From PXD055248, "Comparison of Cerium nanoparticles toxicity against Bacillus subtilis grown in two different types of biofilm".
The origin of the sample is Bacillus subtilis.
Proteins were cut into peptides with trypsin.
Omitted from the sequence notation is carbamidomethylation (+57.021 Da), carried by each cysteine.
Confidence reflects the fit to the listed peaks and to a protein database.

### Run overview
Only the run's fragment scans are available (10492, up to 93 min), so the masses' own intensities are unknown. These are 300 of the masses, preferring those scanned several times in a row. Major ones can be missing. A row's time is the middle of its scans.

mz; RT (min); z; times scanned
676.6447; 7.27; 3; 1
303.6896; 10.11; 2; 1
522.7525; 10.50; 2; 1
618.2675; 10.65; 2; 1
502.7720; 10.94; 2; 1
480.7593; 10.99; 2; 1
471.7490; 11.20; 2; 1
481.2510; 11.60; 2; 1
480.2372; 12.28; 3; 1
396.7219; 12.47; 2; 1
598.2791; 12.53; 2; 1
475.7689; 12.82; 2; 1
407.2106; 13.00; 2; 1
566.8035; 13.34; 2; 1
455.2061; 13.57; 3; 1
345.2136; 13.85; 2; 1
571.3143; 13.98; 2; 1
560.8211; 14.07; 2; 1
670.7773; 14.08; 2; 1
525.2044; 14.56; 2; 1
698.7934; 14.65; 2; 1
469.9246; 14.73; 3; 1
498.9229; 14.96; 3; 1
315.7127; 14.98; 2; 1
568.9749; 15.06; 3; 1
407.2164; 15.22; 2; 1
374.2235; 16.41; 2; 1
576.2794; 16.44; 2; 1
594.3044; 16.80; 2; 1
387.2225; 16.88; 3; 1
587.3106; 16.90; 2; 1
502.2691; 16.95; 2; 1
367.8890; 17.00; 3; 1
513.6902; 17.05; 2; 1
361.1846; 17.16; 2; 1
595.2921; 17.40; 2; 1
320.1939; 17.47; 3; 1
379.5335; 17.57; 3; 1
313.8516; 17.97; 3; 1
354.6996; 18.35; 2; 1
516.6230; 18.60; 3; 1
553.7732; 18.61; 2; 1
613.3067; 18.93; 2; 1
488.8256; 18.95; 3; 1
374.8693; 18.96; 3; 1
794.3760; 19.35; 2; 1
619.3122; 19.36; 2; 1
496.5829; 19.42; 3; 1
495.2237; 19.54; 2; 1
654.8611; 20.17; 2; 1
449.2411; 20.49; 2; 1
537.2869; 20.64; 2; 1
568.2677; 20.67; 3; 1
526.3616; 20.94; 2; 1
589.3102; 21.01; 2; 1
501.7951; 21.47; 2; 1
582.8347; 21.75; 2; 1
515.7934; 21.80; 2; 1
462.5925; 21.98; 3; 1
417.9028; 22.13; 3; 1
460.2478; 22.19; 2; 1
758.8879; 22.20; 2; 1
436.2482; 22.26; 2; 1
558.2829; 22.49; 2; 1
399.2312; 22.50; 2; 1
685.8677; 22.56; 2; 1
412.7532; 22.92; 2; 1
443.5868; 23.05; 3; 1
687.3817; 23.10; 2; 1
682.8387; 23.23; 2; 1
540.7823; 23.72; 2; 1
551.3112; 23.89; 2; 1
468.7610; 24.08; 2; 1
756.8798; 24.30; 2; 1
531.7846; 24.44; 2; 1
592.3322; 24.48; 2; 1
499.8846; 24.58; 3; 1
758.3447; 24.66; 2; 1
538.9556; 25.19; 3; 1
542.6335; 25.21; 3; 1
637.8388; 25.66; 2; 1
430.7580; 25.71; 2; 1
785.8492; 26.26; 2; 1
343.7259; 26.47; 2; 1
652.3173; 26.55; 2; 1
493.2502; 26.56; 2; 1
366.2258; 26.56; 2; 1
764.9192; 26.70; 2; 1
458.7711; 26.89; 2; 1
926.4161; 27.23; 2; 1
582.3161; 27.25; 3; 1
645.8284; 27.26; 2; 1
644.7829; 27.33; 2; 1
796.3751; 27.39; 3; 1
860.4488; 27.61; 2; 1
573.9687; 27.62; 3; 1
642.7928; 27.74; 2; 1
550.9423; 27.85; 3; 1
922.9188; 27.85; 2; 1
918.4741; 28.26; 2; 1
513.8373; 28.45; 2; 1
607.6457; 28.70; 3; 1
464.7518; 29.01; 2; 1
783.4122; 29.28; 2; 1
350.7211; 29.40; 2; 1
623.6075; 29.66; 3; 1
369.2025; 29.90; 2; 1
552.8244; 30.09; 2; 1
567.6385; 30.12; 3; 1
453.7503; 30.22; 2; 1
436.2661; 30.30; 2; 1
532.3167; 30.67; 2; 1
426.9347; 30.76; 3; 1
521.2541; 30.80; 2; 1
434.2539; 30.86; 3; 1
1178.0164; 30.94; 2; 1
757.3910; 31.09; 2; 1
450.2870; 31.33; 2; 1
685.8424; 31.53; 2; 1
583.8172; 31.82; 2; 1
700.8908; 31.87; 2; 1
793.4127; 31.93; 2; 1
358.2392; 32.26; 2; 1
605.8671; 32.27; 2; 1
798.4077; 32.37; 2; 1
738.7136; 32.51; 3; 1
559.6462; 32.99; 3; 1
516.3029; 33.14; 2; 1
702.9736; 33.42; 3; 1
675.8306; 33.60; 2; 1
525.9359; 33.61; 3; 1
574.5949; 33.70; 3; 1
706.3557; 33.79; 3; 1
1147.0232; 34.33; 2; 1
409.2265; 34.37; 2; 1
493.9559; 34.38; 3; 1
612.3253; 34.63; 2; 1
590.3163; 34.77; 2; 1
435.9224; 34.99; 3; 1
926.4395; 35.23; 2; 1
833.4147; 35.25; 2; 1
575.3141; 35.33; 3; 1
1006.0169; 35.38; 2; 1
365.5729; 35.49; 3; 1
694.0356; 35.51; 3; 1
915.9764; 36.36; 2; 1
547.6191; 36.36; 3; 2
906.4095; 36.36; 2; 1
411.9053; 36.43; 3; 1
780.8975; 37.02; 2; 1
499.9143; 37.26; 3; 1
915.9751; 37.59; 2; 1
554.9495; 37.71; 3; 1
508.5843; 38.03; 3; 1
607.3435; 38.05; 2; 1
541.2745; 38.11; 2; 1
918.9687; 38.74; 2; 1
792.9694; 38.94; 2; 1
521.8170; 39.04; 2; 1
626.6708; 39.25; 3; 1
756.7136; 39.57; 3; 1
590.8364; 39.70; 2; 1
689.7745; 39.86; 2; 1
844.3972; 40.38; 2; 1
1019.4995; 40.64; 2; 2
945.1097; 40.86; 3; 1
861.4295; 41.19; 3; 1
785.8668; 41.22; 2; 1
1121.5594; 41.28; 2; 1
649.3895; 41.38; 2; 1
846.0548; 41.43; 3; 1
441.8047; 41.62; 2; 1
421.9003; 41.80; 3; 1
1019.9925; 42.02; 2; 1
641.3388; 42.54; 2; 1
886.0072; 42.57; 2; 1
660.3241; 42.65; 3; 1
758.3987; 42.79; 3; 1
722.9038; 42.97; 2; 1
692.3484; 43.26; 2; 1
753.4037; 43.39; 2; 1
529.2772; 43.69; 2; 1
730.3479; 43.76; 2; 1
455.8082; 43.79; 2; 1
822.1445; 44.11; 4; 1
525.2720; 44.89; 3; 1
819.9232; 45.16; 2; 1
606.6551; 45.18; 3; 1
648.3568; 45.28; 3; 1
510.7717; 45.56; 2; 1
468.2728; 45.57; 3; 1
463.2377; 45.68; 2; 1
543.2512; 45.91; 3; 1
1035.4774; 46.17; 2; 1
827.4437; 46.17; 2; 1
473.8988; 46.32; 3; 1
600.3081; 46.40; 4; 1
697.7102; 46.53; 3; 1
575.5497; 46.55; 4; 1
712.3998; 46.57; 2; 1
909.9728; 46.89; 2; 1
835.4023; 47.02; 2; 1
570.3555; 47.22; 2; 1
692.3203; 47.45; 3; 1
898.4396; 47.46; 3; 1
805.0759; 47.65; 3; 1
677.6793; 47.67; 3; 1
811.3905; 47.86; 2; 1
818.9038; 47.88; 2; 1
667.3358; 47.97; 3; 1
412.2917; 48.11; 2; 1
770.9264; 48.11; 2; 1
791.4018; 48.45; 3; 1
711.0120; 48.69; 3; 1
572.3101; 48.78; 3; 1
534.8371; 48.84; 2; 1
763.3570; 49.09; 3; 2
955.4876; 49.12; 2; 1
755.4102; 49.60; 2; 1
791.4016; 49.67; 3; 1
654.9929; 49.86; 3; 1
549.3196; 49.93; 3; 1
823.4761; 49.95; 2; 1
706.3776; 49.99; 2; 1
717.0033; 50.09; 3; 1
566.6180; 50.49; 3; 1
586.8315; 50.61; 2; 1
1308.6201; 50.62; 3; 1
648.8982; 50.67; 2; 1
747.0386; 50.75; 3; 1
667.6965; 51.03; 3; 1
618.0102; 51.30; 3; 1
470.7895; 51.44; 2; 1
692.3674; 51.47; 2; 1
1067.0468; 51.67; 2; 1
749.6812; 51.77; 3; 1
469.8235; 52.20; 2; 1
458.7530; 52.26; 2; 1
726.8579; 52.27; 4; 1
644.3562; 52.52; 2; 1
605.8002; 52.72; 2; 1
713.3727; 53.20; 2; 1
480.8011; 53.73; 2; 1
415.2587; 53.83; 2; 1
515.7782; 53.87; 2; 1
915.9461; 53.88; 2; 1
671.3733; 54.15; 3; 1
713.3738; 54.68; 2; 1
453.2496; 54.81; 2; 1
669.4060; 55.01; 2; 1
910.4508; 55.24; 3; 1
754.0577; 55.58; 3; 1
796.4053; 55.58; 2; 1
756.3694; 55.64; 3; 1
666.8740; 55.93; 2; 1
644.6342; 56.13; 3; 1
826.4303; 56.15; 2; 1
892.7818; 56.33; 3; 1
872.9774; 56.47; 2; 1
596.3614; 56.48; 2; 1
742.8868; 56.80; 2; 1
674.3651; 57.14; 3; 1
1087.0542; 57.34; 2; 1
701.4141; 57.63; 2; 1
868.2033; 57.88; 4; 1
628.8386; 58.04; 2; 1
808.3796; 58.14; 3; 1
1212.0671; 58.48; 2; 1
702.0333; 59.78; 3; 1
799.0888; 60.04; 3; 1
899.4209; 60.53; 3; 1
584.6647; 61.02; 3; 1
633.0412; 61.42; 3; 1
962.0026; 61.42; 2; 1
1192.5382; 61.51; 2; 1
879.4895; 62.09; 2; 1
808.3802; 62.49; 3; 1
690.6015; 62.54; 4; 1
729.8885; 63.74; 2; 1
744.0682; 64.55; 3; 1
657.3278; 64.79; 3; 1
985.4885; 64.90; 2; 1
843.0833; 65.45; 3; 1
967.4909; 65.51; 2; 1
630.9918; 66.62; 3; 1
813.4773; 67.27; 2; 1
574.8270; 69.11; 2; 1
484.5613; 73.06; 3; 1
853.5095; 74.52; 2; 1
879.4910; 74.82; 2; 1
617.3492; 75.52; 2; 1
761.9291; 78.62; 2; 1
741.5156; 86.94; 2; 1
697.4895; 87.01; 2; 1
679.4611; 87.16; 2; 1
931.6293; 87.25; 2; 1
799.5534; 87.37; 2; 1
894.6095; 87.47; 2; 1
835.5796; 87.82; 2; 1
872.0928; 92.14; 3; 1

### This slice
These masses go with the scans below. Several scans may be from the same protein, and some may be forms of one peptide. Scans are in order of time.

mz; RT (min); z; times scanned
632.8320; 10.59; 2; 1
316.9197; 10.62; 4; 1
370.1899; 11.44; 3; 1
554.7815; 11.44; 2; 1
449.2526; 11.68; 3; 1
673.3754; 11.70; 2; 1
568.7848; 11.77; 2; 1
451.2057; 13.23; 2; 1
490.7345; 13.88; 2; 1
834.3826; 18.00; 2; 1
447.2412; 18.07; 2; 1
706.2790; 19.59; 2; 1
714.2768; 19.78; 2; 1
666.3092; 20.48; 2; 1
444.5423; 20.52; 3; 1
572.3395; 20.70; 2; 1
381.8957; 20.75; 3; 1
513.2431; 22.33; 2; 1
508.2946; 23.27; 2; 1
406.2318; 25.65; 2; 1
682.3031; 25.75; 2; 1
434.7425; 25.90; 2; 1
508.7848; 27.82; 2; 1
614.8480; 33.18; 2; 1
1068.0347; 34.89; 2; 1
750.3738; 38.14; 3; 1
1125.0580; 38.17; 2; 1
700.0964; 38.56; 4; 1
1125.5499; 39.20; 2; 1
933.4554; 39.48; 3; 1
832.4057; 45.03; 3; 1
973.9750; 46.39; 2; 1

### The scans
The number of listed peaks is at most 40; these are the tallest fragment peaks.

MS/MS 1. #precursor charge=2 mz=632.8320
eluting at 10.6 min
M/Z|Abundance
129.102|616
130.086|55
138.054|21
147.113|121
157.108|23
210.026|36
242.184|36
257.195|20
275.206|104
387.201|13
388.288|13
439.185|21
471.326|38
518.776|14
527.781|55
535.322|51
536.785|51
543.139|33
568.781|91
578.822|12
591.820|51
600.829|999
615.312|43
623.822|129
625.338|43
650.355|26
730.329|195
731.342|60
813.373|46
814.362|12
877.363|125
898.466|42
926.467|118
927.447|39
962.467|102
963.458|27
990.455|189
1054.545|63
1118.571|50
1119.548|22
Assignment: RTEVEDM[Oxidation]LKK
Reliability: 0.99
From: Cell wall-associated protease (wprA, P54423)
Peaks accounted for:
129.102 y1-H2O
130.086 y1-NH3
147.113 y1
257.195 y2-H2O
275.206 y2
387.201 b3
388.288 y3
439.185 b7++
471.326 y4-CH4SO
535.322 y4
600.829 parent-CH4SO++
615.312 b5
623.822 parent-H2O++
650.355 y5
730.329 b6
813.373 b7-CH4SO
877.363 b7
990.455 b8
1054.545 b9-CH4SO
1118.571 b9

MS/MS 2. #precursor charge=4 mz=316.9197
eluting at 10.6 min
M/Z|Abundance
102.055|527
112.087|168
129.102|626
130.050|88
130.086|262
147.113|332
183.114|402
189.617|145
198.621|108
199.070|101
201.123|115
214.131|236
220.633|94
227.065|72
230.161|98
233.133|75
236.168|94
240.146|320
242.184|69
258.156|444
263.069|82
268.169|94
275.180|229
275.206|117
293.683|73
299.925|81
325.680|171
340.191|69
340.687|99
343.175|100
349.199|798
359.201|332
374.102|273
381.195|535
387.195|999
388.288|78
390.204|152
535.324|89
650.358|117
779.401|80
The same neutral mass as scan 1, in a different charge state and at about the same time. Shared peaks include that scan's b3, y1, y2, y3, y4 and y5.
Assignment: RTEVEDM[Oxidation]LKK
Reliability: 0.99
From: Cell wall-associated protease (wprA, P54423)
Peaks accounted for:
102.055 imm E
112.087 imm R-NH3
129.102 y1-H2O
130.086 y1-NH3
147.113 y1
230.161 a2
236.168 y4-CH4SO++
240.146 b2-H2O
242.184 internal LK
258.156 b2
263.069 internal DM[Oxidation]
268.169 y4++
275.206 y2
293.683 y5-CH4SO++
325.680 y5++
359.201 a3
381.195 y6-H2O++
387.195 b3
388.288 y3
390.204 y6++
535.324 y4
650.358 y5
779.401 y6

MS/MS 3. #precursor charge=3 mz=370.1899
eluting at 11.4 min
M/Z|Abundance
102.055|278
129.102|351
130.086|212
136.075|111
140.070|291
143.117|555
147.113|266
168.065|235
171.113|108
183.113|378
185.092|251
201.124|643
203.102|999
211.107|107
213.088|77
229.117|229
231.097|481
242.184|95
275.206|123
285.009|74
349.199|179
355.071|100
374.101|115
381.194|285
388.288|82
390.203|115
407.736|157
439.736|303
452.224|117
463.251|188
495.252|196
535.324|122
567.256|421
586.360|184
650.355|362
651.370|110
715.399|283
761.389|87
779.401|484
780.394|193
Relative to scan 1, this peptide measures about 156.10 Da lighter. Recurring here: scan 1's y1, y2, y3, y4 and y5. Shifted by that mass: that scan's b3 to 231.097 (b2 here).
Assignment: TEVEDM[Oxidation]LKK
Reliability: 0.99
From: Cell wall-associated protease (wprA, P54423)
Peaks accounted for:
102.055 imm E
129.102 y1-H2O
130.086 y1-NH3
147.113 y1
201.124 internal EV-CO
203.102 a2
211.107 internal EV-H2O
213.088 b2-H2O
229.117 internal EV
231.097 b2
242.184 internal LK
275.206 y2
381.194 y6-H2O++
388.288 y3
390.203 y6++
407.736 y7-CH4SO++
439.736 y7++
495.252 y8-H2O++
535.324 y4
650.355 y5
715.399 y6-CH4SO
761.389 y6-H2O
779.401 y6

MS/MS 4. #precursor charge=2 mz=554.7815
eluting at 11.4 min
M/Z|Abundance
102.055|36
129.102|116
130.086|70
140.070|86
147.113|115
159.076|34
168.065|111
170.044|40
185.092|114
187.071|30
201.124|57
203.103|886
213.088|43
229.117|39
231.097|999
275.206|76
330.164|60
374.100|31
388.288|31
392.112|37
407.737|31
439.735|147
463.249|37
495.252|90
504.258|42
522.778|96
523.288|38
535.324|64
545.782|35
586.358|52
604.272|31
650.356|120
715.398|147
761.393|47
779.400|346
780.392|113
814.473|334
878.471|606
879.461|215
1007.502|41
Same neutral mass as scan 3, at another charge and at about the same time. The peaks in common include that scan's b2, y1, y2, y3, y4, y5, y6 and y7++.
Assignment: TEVEDM[Oxidation]LKK
Reliability: 0.99
From: Cell wall-associated protease (wprA, P54423)
Peaks accounted for:
102.055 imm E
129.102 y1-H2O
130.086 y1-NH3
147.113 y1
201.124 internal EV-CO
203.103 a2
213.088 b2-H2O
229.117 internal EV
231.097 b2
275.206 y2
330.164 b3
374.100 internal EDM[Oxidation]-H2O
388.288 y3
392.112 internal EDM[Oxidation]
407.737 y7-CH4SO++
439.735 y7++
495.252 y8-H2O++
504.258 y8++
522.778 parent-CH4SO++
535.324 y4
545.782 parent-H2O++
586.358 y5-CH4SO
650.356 y5
715.398 y6-CH4SO
761.393 y6-H2O
779.400 y6
878.471 y7
1007.502 y8

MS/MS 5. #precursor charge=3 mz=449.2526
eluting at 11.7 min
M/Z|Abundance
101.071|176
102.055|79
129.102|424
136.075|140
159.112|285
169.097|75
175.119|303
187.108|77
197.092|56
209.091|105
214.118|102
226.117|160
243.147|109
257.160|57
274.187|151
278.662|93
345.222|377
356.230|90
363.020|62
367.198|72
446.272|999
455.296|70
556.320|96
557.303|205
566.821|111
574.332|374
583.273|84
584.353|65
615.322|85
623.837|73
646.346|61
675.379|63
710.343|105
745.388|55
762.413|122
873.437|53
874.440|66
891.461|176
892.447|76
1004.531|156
Assignment: VNKLESTQTAVR
Reliability: 0.99
From: Cell wall-associated protease (wprA, P54423)
Peaks accounted for:
101.071 imm Q
102.055 imm E
175.119 y1
197.092 b2-NH3
214.118 b2
257.160 y2-NH3
274.187 y2
278.662 y5-H2O++
345.222 y3
356.230 internal NKL
446.272 y4
455.296 b4
556.320 y5-H2O
557.303 y5-NH3
566.821 y10++
574.332 y5
615.322 y11-NH3++
623.837 y11++
675.379 y6
745.388 y7-NH3
762.413 y7
873.437 y8-H2O
874.440 y8-NH3
891.461 y8
1004.531 y9

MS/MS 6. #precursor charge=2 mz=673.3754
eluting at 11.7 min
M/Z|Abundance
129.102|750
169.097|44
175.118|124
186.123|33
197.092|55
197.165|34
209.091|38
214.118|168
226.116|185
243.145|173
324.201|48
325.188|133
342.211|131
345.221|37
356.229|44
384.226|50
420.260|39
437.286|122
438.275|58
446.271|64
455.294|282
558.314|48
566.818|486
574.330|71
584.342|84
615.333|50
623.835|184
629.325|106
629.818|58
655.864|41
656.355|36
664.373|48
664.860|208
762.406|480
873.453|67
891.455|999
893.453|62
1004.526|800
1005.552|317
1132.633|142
The same neutral mass as scan 5, at another charge and at about the same time. The peaks in common include scan 5's y3, y4, y5, y7, y8, y9, y10++ and y11++.
Assignment: VNKLESTQTAVR
Reliability: 0.99
From: Cell wall-associated protease (wprA, P54423)
Peaks accounted for:
175.118 y1
186.123 a2
197.092 b2-NH3
214.118 b2
243.145 internal NK
324.201 b3-H2O
325.188 b3-NH3
342.211 b3
345.221 y3
356.229 internal NKL
437.286 b4-H2O
438.275 b4-NH3
446.271 y4
455.294 b4
558.314 y10-NH3++
566.818 y10++
574.330 y5
584.342 b5
615.333 y11-NH3++
623.835 y11++
664.373 parent-H2O++
664.860 parent-NH3++
762.406 y7
873.453 y8-H2O
891.455 y8
1004.526 y9
1132.633 y10

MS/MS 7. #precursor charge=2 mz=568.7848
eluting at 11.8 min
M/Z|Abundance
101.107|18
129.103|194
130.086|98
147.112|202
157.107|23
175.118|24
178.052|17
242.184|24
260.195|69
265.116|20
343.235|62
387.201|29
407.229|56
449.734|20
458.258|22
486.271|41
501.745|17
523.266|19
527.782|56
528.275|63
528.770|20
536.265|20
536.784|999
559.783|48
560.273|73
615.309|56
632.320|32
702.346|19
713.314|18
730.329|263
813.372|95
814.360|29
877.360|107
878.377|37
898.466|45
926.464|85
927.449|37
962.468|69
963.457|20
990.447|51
Compared with scan 1, the neutral mass is about 128.09 Da lighter. Recurring here: scan 1's b3, b5, b6, b7, b8 and y1. Moved by the same mass: that scan's y3 to 260.195 (y2 here), y4 to 407.229 (y3 here).
Assignment: RTEVEDM[Oxidation]LK
Reliability: 0.99
From: Cell wall-associated protease (wprA, P54423)
Peaks accounted for:
101.107 imm K
129.103 y1-H2O
130.086 y1-NH3
147.112 y1
242.184 y2-H2O
260.195 y2
387.201 b3
407.229 y3
458.258 y4-CH4SO
536.784 parent-CH4SO++
559.783 parent-H2O++
560.273 parent-NH3++
615.309 b5
713.314 b6-NH3
730.329 b6
813.372 b7-CH4SO
877.360 b7
990.447 b8

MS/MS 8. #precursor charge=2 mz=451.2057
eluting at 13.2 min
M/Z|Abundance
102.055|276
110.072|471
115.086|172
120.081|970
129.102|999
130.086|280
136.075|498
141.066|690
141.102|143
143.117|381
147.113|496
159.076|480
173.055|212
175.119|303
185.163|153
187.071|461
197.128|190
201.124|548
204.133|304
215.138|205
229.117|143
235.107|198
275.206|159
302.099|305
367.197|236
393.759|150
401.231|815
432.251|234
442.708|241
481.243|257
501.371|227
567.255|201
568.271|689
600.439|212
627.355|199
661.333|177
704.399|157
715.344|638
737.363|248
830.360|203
Assignment: ADFSNYGK
Reliability: 0.99
From: Cell wall-associated protease (wprA, P54423)
Peaks accounted for:
120.081 imm F
129.102 y1-H2O
130.086 y1-NH3
136.075 imm Y
147.113 y1
159.076 a2
187.071 b2
204.133 y2
367.197 y3
481.243 y4
568.271 y5
715.344 y6
830.360 y7

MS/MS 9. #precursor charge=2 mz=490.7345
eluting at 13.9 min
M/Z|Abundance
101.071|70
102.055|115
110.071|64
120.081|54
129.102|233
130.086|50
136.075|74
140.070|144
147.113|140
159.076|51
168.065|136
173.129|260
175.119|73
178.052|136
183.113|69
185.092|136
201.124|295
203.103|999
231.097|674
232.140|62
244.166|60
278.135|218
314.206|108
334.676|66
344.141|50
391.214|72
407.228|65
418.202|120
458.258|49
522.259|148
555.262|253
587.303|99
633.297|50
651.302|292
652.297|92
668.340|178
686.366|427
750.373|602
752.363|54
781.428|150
Compared with scan 3, the neutral mass is about 128.09 Da lighter. Shared peaks include scan 3's b2 and y1. Shifted by that mass: scan 3's y4 to 407.228 (y3 here), y5 to 522.259 (y4 here), y6 to 651.302 (y5 here).
Assignment: TEVEDM[Oxidation]LK
Reliability: 0.99
From: Cell wall-associated protease (wprA, P54423)
Peaks accounted for:
102.055 imm E
129.102 y1-H2O
130.086 y1-NH3
147.113 y1
203.103 a2
231.097 b2
407.228 y3
458.258 y4-CH4SO
522.259 y4
587.303 y5-CH4SO
633.297 y5-H2O
651.302 y5
750.373 y6

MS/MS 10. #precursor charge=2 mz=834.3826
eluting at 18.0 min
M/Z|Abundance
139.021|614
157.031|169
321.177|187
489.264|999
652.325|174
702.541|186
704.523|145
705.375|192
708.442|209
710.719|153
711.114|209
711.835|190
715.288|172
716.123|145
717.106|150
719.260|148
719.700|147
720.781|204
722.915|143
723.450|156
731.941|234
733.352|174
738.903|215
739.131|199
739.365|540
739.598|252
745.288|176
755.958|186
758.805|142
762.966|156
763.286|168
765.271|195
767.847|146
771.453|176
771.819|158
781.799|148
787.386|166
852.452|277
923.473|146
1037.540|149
Assignment: ASGNDGENALSYPASSK
Reliability: 0.90
From: Cell wall-associated protease (wprA, P54423)
Peaks accounted for:
321.177 y3
489.264 y5
652.325 y6
739.365 y7
745.288 b8
852.452 y8
923.473 y9
1037.540 y10

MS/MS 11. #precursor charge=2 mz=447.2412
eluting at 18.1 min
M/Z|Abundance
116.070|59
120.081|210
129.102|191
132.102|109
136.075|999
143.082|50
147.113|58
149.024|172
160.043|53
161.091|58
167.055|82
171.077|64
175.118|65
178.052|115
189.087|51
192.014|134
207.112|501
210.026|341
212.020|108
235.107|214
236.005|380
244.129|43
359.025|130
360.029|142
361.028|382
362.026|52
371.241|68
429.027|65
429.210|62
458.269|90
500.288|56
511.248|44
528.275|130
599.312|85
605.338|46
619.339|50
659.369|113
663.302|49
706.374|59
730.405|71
Assignment: YAADKNVL
Reliability: 0.60
From: Cell wall-associated protease (wprA, P54423), if the peptide is right
Peaks accounted for:
132.102 y1
136.075 imm Y
207.112 a2
235.107 b2
429.210 internal ADKN
659.369 y6
663.302 b6
730.405 y7

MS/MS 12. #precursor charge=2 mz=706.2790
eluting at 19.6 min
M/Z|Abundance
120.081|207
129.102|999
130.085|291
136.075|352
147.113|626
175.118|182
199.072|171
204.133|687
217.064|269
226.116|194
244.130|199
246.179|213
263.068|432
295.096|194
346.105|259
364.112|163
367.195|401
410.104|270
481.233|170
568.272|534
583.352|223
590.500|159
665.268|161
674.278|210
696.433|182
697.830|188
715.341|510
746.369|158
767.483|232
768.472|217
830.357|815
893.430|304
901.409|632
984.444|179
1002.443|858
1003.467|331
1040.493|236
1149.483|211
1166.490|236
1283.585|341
Against scan 8, the neutral mass is about 510.15 Da heavier. Recurring here: scan 8's y1, y2, y3, y4, y5, y6 and y7.
Assignment: M[Oxidation]DM[Oxidation]TADFSNYGK
Reliability: 0.99
From: Cell wall-associated protease (wprA, P54423)
Peaks accounted for:
120.081 imm F
129.102 y1-H2O
130.085 y1-NH3
136.075 imm Y
147.113 y1
199.072 b2-CH4SO
204.133 y2
263.068 b2
346.105 b3-CH4SO
364.112 internal DM[Oxidation]T
367.195 y3
410.104 b3
481.233 y4
568.272 y5
674.278 parent-CH4SO++
715.341 y6
830.357 y7
901.409 y8
984.444 y9-H2O
1002.443 y9
1149.483 y10
Likely also present: KDQFFEQNEVK, 2+, precursor 706.35. Ions: b2 244.130, y2 246.179, y6 746.369, y7 893.430, y8 1040.493, y10 1283.585

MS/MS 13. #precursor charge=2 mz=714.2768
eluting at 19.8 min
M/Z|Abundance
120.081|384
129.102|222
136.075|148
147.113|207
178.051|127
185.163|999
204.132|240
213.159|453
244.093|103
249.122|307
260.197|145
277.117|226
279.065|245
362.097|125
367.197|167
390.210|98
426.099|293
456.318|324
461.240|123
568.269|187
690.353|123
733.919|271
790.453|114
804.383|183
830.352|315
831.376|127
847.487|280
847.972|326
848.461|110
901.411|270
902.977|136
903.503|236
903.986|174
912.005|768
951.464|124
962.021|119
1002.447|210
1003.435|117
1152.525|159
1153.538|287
Relative to scan 12, the neutral mass is about 16.00 Da heavier. The peaks in common include scan 12's y1, y2, y3, y5, y7, y8 and y9. Shifted by that mass: that scan's b2 to 279.065, b3 to 426.099.
Assignment: M[Dioxidation]DM[Oxidation]TADFSNYGK
Reliability: 0.85
From: Cell wall-associated protease (wprA, P54423)
Peaks accounted for:
120.081 imm F
129.102 y1-H2O
136.075 imm Y
147.113 y1
204.132 y2
279.065 b2
367.197 y3
426.099 b3
568.269 y5
830.352 y7
901.411 y8
1002.447 y9

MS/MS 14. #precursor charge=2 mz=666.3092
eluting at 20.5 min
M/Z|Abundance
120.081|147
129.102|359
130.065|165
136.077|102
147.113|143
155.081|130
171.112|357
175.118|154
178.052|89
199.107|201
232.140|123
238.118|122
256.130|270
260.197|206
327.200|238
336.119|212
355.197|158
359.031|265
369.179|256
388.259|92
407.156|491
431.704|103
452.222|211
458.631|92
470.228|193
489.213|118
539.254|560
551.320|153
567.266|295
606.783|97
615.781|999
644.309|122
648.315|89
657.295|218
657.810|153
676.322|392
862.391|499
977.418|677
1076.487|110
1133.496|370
Assignment: TPGVDWHSGYGR
Reliability: 0.99
From: Cell wall-associated protease (wprA, P54423)
Peaks accounted for:
136.077 imm Y
155.081 internal PG
171.112 a2
175.118 y1
199.107 b2
232.140 y2
238.118 b3-H2O
256.130 b3
327.200 a4
355.197 b4
431.704 y7++
452.222 y4
470.228 b5
489.213 y8++
539.254 y5
567.266 y10++
606.783 y11-H2O++
615.781 y11++
657.295 parent-H2O++
657.810 parent-NH3++
676.322 y6
862.391 y7
977.418 y8
1076.487 y9
1133.496 y10

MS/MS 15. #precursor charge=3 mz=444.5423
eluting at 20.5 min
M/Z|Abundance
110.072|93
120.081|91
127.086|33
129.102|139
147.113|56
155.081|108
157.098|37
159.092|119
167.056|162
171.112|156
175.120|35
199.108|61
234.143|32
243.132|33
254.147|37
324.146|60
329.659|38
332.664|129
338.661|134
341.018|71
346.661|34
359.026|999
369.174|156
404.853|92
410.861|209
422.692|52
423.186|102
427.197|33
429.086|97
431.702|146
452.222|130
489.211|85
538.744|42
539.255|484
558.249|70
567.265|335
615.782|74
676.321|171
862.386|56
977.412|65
The same neutral mass as scan 14, at another charge and at about the same time. Recurring here: that scan's y5, y6, y7, y7++, y8, y8++, y10++ and y11++.
Assignment: TPGVDWHSGYGR
Reliability: 0.99
From: Cell wall-associated protease (wprA, P54423)
Peaks accounted for:
110.072 imm H
127.086 internal PG-CO
129.102 internal GV-CO
155.081 internal PG
157.098 internal GV
159.092 imm W
171.112 a2
175.120 y1
199.108 b2
254.147 internal PGV
324.146 internal WH
329.659 y6-H2O++
338.661 y6++
369.174 internal PGVD
410.861 y11+++
422.692 y7-H2O++
423.186 y7-NH3++
431.702 y7++
452.222 y4
489.211 y8++
538.744 y9++
539.255 y5
558.249 y10-H2O++
567.265 y10++
615.782 y11++
676.321 y6
862.386 y7
977.412 y8

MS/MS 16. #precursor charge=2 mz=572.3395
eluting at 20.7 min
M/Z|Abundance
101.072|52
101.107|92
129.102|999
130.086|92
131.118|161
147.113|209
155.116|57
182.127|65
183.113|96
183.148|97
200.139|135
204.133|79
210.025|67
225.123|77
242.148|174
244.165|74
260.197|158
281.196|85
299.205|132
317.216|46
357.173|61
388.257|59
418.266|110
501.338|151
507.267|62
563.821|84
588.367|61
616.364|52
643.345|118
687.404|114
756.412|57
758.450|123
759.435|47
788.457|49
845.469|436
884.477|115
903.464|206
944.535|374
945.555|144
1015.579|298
Assignment: KAVSAADLQLK
Reliability: 0.50
Could also be: KAVSAADIQLK (0.50)
From: Cell wall-associated protease (wprA, P54423)
Peaks accounted for under the best match:
101.072 imm Q
101.107 a1
129.102 y1-H2O
130.086 y1-NH3
147.113 y1
182.127 b2-H2O
183.113 b2-NH3
200.139 b2
242.148 internal LQ
260.197 y2
281.196 b3-H2O
299.205 b3
388.257 y3
501.338 y4
563.821 parent-NH3++
616.364 y5
643.345 b7
687.404 y6
756.412 b8
758.450 y7
845.469 y8
884.477 b9
944.535 y9
1015.579 y10

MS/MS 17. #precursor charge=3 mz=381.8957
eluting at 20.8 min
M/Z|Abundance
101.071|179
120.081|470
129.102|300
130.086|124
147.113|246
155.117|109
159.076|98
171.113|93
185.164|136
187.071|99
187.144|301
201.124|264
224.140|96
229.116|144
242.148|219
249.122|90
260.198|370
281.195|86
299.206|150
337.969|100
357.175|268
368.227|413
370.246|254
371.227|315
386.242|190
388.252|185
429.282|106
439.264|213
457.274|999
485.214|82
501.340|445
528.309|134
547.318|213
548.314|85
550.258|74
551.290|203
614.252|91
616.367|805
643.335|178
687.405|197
Assignment: KAVSAADLQLK
Reliability: 0.50
Could also be: KAVSAADIQLK (0.50)
From: Cell wall-associated protease (wprA, P54423)
Peaks accounted for under the best match:
101.071 imm Q
129.102 y1-H2O
130.086 y1-NH3
147.113 y1
159.076 internal SA
171.113 internal AV
187.071 internal AD
242.148 internal LQ
260.198 y2
281.195 b3-H2O
299.206 b3
357.175 internal DLQ
368.227 b4-H2O
370.246 y3-H2O
371.227 y3-NH3
386.242 b4
388.252 y3
429.282 a5
439.264 b5-H2O
457.274 b5
501.340 y4
528.309 b6
616.367 y5
643.335 b7
687.405 y6

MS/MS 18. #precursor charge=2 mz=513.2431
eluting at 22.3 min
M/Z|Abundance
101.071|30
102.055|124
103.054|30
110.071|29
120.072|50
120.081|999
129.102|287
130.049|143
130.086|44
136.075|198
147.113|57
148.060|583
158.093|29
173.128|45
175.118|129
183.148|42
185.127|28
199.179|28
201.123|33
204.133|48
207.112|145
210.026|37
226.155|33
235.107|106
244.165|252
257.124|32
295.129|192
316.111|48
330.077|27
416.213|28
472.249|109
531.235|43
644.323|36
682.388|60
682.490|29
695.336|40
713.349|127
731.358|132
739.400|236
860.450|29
Assignment: KTADDISFE
Reliability: 0.99
From: Cell wall-associated protease (wprA, P54423)
Peaks accounted for:
102.055 imm E
120.081 imm F
130.049 y1-H2O
148.060 y1
173.128 internal IS-CO
201.123 internal IS
207.112 internal SF-CO
235.107 internal SF
295.129 y2
416.213 b4
531.235 b5
644.323 b6
713.349 b7-H2O
731.358 b7

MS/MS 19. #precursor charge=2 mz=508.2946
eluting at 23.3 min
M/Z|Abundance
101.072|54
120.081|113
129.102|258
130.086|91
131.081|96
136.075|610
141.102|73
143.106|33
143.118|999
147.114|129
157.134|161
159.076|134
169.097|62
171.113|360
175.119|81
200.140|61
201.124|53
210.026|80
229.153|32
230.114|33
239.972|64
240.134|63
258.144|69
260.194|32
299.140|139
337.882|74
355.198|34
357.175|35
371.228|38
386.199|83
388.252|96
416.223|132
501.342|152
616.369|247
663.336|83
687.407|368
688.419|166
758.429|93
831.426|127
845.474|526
Assignment: AVSAADLQLK
Reliability: 0.50
Could also be: AVSAADIQLK (0.50)
From: Cell wall-associated protease (wprA, P54423)
Peaks accounted for under the best match:
101.072 imm Q
129.102 y1-H2O
130.086 y1-NH3
131.081 internal SA-CO
143.118 a2
147.114 y1
159.076 internal SA
171.113 b2
230.114 internal SAA
240.134 b3-H2O
258.144 b3
260.194 y2
357.175 internal DLQ
371.228 y3-NH3
388.252 y3
501.342 y4
616.369 y5
687.407 y6
758.429 y7
845.474 y8

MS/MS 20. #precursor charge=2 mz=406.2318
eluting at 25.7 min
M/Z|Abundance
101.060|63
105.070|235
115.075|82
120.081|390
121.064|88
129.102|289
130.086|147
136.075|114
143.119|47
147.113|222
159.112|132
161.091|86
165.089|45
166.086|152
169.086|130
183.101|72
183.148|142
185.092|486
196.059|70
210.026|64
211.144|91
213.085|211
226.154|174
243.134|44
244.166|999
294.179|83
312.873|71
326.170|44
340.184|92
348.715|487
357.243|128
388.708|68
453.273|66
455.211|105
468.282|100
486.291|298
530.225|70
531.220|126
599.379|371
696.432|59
Assignment: DPIEIPK
Reliability: 0.99
From: Cell wall-associated protease (wprA, P54423)
Peaks accounted for:
129.102 y1-H2O
130.086 y1-NH3
147.113 y1
183.148 internal PI-CO
185.092 a2
211.144 internal PI
213.085 b2
226.154 y2-H2O
243.134 internal IE
244.166 y2
326.170 b3
340.184 internal PIE
348.715 y6++
357.243 y3
453.273 internal PIEI
455.211 b4
468.282 y4-H2O
486.291 y4
599.379 y5
696.432 y6

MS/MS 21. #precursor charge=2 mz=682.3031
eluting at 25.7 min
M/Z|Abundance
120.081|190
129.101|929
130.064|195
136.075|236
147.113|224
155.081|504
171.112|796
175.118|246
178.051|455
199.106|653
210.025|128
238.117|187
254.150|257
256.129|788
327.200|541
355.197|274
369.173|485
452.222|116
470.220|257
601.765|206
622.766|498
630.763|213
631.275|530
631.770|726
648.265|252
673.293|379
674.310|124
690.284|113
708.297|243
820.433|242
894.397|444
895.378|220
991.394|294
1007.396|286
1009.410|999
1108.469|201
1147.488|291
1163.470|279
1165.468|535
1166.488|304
Assignment: no peptide assigned

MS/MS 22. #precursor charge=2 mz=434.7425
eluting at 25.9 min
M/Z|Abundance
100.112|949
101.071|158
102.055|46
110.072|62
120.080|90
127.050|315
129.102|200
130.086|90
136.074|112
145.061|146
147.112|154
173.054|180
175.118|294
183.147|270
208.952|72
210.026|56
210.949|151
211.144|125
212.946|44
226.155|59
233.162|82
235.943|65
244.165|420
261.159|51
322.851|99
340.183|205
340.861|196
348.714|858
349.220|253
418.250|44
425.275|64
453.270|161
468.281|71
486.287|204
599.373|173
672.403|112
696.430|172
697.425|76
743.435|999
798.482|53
Compared with scan 20, the neutral mass is about 57.02 Da heavier. Shared peaks include that scan's y1, y2, y4, y5, y6 and y6++.
Assignment: GDPIEIPK
Reliability: 0.99
From: Cell wall-associated protease (wprA, P54423)
Peaks accounted for:
102.055 imm E
129.102 y1-H2O
130.086 y1-NH3
145.061 a2
147.112 y1
173.054 b2
226.155 y2-H2O
244.165 y2
340.183 internal PIE
348.714 y6++
453.270 internal PIEI
468.281 y4-H2O
486.287 y4
599.373 y5
696.430 y6

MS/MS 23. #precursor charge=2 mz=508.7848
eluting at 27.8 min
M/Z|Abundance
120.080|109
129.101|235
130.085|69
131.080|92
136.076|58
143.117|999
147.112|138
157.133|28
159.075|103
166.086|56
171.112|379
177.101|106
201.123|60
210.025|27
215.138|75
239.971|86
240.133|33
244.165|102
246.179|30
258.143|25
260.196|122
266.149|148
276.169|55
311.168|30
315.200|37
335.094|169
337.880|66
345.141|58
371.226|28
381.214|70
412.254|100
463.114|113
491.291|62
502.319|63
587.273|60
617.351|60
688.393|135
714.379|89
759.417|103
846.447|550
Assignment: AVSAADLQ[Deamidated]LK
Reliability: 0.50
Could also be: AVSAADIQ[Deamidated]LK (0.50)
From: Cell wall-associated protease (wprA, P54423)
Peaks accounted for under the best match:
129.101 y1-H2O
130.085 y1-NH3
131.080 internal SA-CO
143.117 a2
147.112 y1
159.075 internal SA
171.112 b2
240.133 b3-H2O
258.143 b3
260.196 y2
311.168 b4-H2O
345.141 internal SAAD
371.226 y3-H2O
502.319 y4
617.351 y5
688.393 y6
759.417 y7
846.447 y8

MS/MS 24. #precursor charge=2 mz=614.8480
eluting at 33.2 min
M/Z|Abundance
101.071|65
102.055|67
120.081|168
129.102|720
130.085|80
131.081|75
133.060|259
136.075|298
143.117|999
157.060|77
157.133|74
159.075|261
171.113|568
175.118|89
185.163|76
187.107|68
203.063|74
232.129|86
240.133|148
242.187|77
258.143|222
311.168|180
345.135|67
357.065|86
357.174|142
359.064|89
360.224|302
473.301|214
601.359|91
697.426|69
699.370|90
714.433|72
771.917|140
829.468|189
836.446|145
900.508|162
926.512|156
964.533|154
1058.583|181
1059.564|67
Assignment: AVSAADLQLKVN
Reliability: 0.50
Could also be: AVSAADIQLKVN (0.50)
From: Cell wall-associated protease (wprA, P54423)
Peaks accounted for under the best match:
101.071 imm Q
131.081 internal SA-CO
133.060 y1
143.117 a2
159.075 internal SA
171.113 b2
187.107 internal VS
232.129 y2
240.133 b3-H2O
242.187 internal LK
258.143 b3
311.168 b4-H2O
357.174 internal DLQ
360.224 y3
473.301 y4
601.359 y5
697.426 y6-NH3
714.433 y6
829.468 y7
900.508 y8
1058.583 y10

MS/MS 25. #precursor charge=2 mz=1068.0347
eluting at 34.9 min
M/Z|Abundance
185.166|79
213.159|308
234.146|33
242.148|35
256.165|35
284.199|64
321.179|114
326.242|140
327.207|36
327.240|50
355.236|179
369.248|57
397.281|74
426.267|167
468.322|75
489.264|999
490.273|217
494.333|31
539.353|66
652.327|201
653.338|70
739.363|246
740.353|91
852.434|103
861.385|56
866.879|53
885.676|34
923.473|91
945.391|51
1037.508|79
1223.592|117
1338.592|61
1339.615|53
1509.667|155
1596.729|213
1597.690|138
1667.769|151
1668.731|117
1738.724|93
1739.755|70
Against scan 10, the neutral mass is about 467.30 Da heavier. Shared peaks include that scan's y3, y5, y6, y7, y8 and y9.
Assignment: VLIAAASGNDGENALSYPASSK
Reliability: 0.99
From: Cell wall-associated protease (wprA, P54423)
Peaks accounted for:
185.166 a2
213.159 b2
234.146 y2
256.165 internal IAA
321.179 y3
326.242 b3
369.248 internal LIAA
397.281 b4
468.322 b5
489.264 y5
539.353 b6
652.327 y6
739.363 y7
852.434 y8
861.385 y18-NH3++
923.473 y9
1037.508 y10
1223.592 y12
1338.592 y13
1509.667 y15
1596.729 y16
1667.769 y17

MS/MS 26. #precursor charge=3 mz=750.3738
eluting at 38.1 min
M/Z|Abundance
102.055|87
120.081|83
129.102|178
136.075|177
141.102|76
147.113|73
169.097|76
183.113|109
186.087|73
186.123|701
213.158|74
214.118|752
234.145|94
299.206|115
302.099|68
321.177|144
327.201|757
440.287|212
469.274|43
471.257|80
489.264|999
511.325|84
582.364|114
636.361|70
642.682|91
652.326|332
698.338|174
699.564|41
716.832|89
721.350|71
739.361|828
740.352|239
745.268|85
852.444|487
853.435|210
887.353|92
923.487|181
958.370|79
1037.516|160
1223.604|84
Against scan 25, this peptide measures about 114.04 Da heavier. Recurring here: scan 25's y3, y5, y6, y7, y8, y9, y10 and y12. Moved by the same mass: that scan's b2 to 327.201 (b3 here), b3 to 440.287 (b4 here), b4 to 511.325 (b5 here), b5 to 582.364 (b6 here).
Assignment: NVLIAAASGNDGENALSYPASSK
Reliability: 0.99
From: Cell wall-associated protease (wprA, P54423)
Peaks accounted for:
102.055 imm E
129.102 y1-H2O
136.075 imm Y
141.102 internal PA-CO
147.113 y1
169.097 internal PA
186.087 internal NA
186.123 a2
213.158 internal VL
214.118 b2
234.145 y2
299.206 a3
302.099 internal DGE
321.177 y3
327.201 b3
440.287 b4
471.257 y5-H2O
489.264 y5
511.325 b5
582.364 b6
636.361 b7-NH3
652.326 y6
721.350 y7-H2O
739.361 y7
852.444 y8
923.487 y9
1037.516 y10
1223.604 y12

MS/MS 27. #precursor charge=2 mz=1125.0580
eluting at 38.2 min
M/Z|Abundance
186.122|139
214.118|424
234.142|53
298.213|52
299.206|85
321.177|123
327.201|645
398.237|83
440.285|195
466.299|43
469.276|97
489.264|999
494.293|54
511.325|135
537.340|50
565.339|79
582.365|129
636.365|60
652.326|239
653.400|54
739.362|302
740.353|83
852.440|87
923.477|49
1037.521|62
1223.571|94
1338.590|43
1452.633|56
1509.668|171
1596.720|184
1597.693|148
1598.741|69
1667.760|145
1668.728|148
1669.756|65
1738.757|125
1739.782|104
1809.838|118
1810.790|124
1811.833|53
Same neutral mass as scan 26, in a different charge state and at about the same time. Recurring here: that scan's y2, y3, y5, y6, y7, y8, y9 and y10.
Assignment: NVLIAAASGNDGENALSYPASSK
Reliability: 0.99
From: Cell wall-associated protease (wprA, P54423)
Peaks accounted for:
186.122 a2
214.118 b2
234.142 y2
298.213 internal LIA
299.206 a3
321.177 y3
327.201 b3
440.285 b4
489.264 y5
494.293 b5-NH3
511.325 b5
565.339 b6-NH3
582.365 b6
636.365 b7-NH3
652.326 y6
653.400 b7
739.362 y7
852.440 y8
923.477 y9
1037.521 y10
1223.571 y12
1338.590 y13
1452.633 y14
1509.668 y15
1596.720 y16
1667.760 y17
1738.757 y18
1809.838 y19

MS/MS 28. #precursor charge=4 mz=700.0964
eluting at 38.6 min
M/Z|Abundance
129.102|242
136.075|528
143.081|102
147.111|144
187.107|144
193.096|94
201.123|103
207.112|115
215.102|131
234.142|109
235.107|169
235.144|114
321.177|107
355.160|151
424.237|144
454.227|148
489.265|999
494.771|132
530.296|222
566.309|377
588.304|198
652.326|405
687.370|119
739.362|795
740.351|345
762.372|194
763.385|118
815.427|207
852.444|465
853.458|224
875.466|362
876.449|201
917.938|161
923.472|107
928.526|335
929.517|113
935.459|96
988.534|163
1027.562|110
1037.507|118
Relative to scan 27, the neutral mass is about 548.26 Da heavier. Shared peaks include that scan's y2, y3, y5, y6, y7, y8, y9 and y10. Shifted by that mass: scan 27's b2 to 762.372 (b7 here), b3 to 875.466 (b8 here), b4 to 988.534 (b9 here).
Assignment: YAADKNVLIAAASGNDGENALSYPASSK
Reliability: 0.99
From: Cell wall-associated protease (wprA, P54423)
Peaks accounted for:
129.102 y1-H2O
136.075 imm Y
143.081 internal AA
147.111 y1
201.123 internal LS
207.112 a2
234.142 y2
235.107 b2
321.177 y3
489.265 y5
494.771 b9++
530.296 b10++
652.326 y6
739.362 y7
762.372 b7
852.444 y8
875.466 b8
923.472 y9
988.534 b9
1037.507 y10

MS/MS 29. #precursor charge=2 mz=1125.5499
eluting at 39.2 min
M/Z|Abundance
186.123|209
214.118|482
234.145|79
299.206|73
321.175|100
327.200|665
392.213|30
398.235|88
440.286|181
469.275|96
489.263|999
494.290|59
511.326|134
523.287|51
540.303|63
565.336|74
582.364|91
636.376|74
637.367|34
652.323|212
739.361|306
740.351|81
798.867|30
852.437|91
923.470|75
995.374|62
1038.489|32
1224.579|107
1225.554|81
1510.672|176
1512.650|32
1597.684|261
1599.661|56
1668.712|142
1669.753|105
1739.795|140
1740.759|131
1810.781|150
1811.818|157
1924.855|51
Compared with scan 27, this peptide measures about 0.98 Da heavier. Shared peaks include that scan's b6, y2, y3, y5, y6, y7, y8 and y9. Shifted by that mass: scan 27's y12 to 1224.579, y15 to 1510.672, y16 to 1597.684, y17 to 1668.712.
Assignment: NVLIAAASGNDGEN[Deamidated]ALSYPASSK
Reliability: 0.95
From: Cell wall-associated protease (wprA, P54423)
Peaks accounted for:
186.123 a2
214.118 b2
234.145 y2
299.206 a3
321.175 y3
327.200 b3
392.213 y4
440.286 b4
489.263 y5
494.290 b5-NH3
511.326 b5
565.336 b6-NH3
582.364 b6
636.376 b7-NH3
652.323 y6
739.361 y7
852.437 y8
923.470 y9
1224.579 y12
1510.672 y15
1597.684 y16
1668.712 y17
1739.795 y18
1810.781 y19

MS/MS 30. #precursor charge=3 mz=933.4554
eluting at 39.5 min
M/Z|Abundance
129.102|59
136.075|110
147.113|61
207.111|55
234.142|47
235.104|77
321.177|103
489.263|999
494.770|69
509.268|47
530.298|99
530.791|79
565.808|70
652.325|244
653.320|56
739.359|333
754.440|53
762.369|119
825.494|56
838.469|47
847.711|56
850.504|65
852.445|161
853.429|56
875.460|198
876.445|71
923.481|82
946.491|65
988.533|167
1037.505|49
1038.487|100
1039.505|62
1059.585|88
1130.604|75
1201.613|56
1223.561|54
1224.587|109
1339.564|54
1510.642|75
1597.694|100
Compared with scan 28, this peptide measures about 0.99 Da heavier. Recurring here: scan 28's y1, y2, y3, y5, y6, y7, y8 and y9. Shifted by that mass: that scan's y10 to 1038.487.
Assignment: YAADKNVLIAAASGNDGEN[Deamidated]ALSYPASSK
Reliability: 0.70
Could also be: YAADKNVLIAAASGN[Deamidated]DGENALSYPASSK (0.25)
From: Cell wall-associated protease (wprA, P54423)
Peaks accounted for under the best match:
129.102 y1-H2O
136.075 imm Y
147.113 y1
207.111 a2
234.142 y2
235.104 b2
321.177 y3
489.263 y5
494.770 b9++
530.298 b10++
565.808 b11++
652.325 y6
739.359 y7
762.369 b7
852.445 y8
875.460 b8
923.481 y9
988.533 b9
1038.487 y10
1059.585 b10
1130.604 b11
1224.587 y12
1510.642 y15
1597.694 y16

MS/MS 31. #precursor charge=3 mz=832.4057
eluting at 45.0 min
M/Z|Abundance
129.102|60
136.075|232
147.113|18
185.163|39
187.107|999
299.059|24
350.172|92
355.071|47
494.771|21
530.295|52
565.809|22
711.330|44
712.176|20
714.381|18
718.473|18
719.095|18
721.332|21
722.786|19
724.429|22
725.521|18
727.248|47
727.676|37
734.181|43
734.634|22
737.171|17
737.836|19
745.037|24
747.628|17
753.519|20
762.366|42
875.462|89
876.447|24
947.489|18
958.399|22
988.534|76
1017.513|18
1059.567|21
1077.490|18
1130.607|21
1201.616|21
Compared with scan 28, this peptide measures about 302.16 Da lighter. Shared peaks include that scan's b7, b8, b9, b9++ and b10++. Shifted by that mass: that scan's y5 to 187.107 (y2 here), y6 to 350.172 (y3 here).
Assignment: YAADKNVLIAAASGNDGENALSYPA
Reliability: 0.90
From: Cell wall-associated protease (wprA, P54423)
Peaks accounted for:
136.075 imm Y
187.107 y2
350.172 y3
494.771 b9++
530.295 b10++
565.809 b11++
762.366 b7
875.462 b8
988.534 b9
1059.567 b10
1130.607 b11

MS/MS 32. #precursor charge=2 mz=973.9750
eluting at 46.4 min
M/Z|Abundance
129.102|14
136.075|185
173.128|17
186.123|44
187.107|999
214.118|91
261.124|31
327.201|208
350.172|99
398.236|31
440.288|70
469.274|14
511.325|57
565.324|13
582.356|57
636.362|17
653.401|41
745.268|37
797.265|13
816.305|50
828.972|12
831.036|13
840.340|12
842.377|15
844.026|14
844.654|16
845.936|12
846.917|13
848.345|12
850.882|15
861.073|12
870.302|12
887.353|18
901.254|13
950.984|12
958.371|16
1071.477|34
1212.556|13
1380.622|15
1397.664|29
Relative to scan 26, the neutral mass is about 302.16 Da lighter. The peaks in common include scan 26's b2, b3, b4, b5 and b6.
Assignment: NVLIAAASGNDGENALSYPA
Reliability: 0.90
From: Cell wall-associated protease (wprA, P54423)
Peaks accounted for:
136.075 imm Y
186.123 a2
187.107 y2
214.118 b2
261.124 internal YP
327.201 b3
350.172 y3
440.288 b4
511.325 b5
565.324 b6-NH3
582.356 b6
636.362 b7-NH3
653.401 b7
1380.622 b15-NH3
1397.664 b15

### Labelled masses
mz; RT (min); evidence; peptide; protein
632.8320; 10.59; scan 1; RTEVEDM[Oxidation]LKK; wprA
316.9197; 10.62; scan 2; RTEVEDM[Oxidation]LKK; wprA
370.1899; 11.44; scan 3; TEVEDM[Oxidation]LKK; wprA
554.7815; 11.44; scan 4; TEVEDM[Oxidation]LKK; wprA
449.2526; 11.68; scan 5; VNKLESTQTAVR; wprA
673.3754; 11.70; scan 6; VNKLESTQTAVR; wprA
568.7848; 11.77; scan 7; RTEVEDM[Oxidation]LK; wprA
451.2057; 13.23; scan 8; ADFSNYGK; wprA
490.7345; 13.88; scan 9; TEVEDM[Oxidation]LK; wprA
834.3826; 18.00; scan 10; ASGNDGENALSYPASSK; wprA
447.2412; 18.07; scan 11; YAADKNVL (uncertain); wprA, if the peptide is right
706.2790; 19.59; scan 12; M[Oxidation]DM[Oxidation]TADFSNYGK; wprA
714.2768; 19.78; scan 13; M[Dioxidation]DM[Oxidation]TADFSNYGK; wprA
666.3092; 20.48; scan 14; TPGVDWHSGYGR; wprA
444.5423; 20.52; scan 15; TPGVDWHSGYGR; wprA
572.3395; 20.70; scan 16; KAVSAADLQLK (I or L uncertain); wprA
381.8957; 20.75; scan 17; KAVSAADLQLK (I or L uncertain); wprA
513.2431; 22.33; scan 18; KTADDISFE; wprA
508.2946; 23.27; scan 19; AVSAADLQLK (I or L uncertain); wprA
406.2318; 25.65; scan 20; DPIEIPK; wprA
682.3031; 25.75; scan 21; unassigned; -
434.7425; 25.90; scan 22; GDPIEIPK; wprA
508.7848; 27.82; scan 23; AVSAADLQ[Deamidated]LK (I or L uncertain); wprA
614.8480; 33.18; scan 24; AVSAADLQLKVN (I or L uncertain); wprA
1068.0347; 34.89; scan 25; VLIAAASGNDGENALSYPASSK; wprA
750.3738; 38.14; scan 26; NVLIAAASGNDGENALSYPASSK; wprA
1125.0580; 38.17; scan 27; NVLIAAASGNDGENALSYPASSK; wprA
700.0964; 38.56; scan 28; YAADKNVLIAAASGNDGENALSYPASSK; wprA
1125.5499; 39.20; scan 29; NVLIAAASGNDGEN[Deamidated]ALSYPASSK; wprA
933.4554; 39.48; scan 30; YAADKNVLIAAASGNDGEN[Deamidated]ALSYPASSK (site uncertain); wprA
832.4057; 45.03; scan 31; YAADKNVLIAAASGNDGENALSYPA; wprA
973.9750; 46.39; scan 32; NVLIAAASGNDGENALSYPA; wprA

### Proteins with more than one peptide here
- Scans 1, 2, 3, 4, 5, 6, 7, 8, 9, 10, 12, 13, 14, 15, 16, 17, 18, 19, 20, 22, 23, 24, 25, 26, 27, 28, 29, 30, 31 and 32: 20 peptides of Cell wall-associated protease (wprA, P54423). These scans cover residues 574-601, 612-623, 672-689, 703-722 and 727-749 of its 894 residues. Scan 11 may belong here too.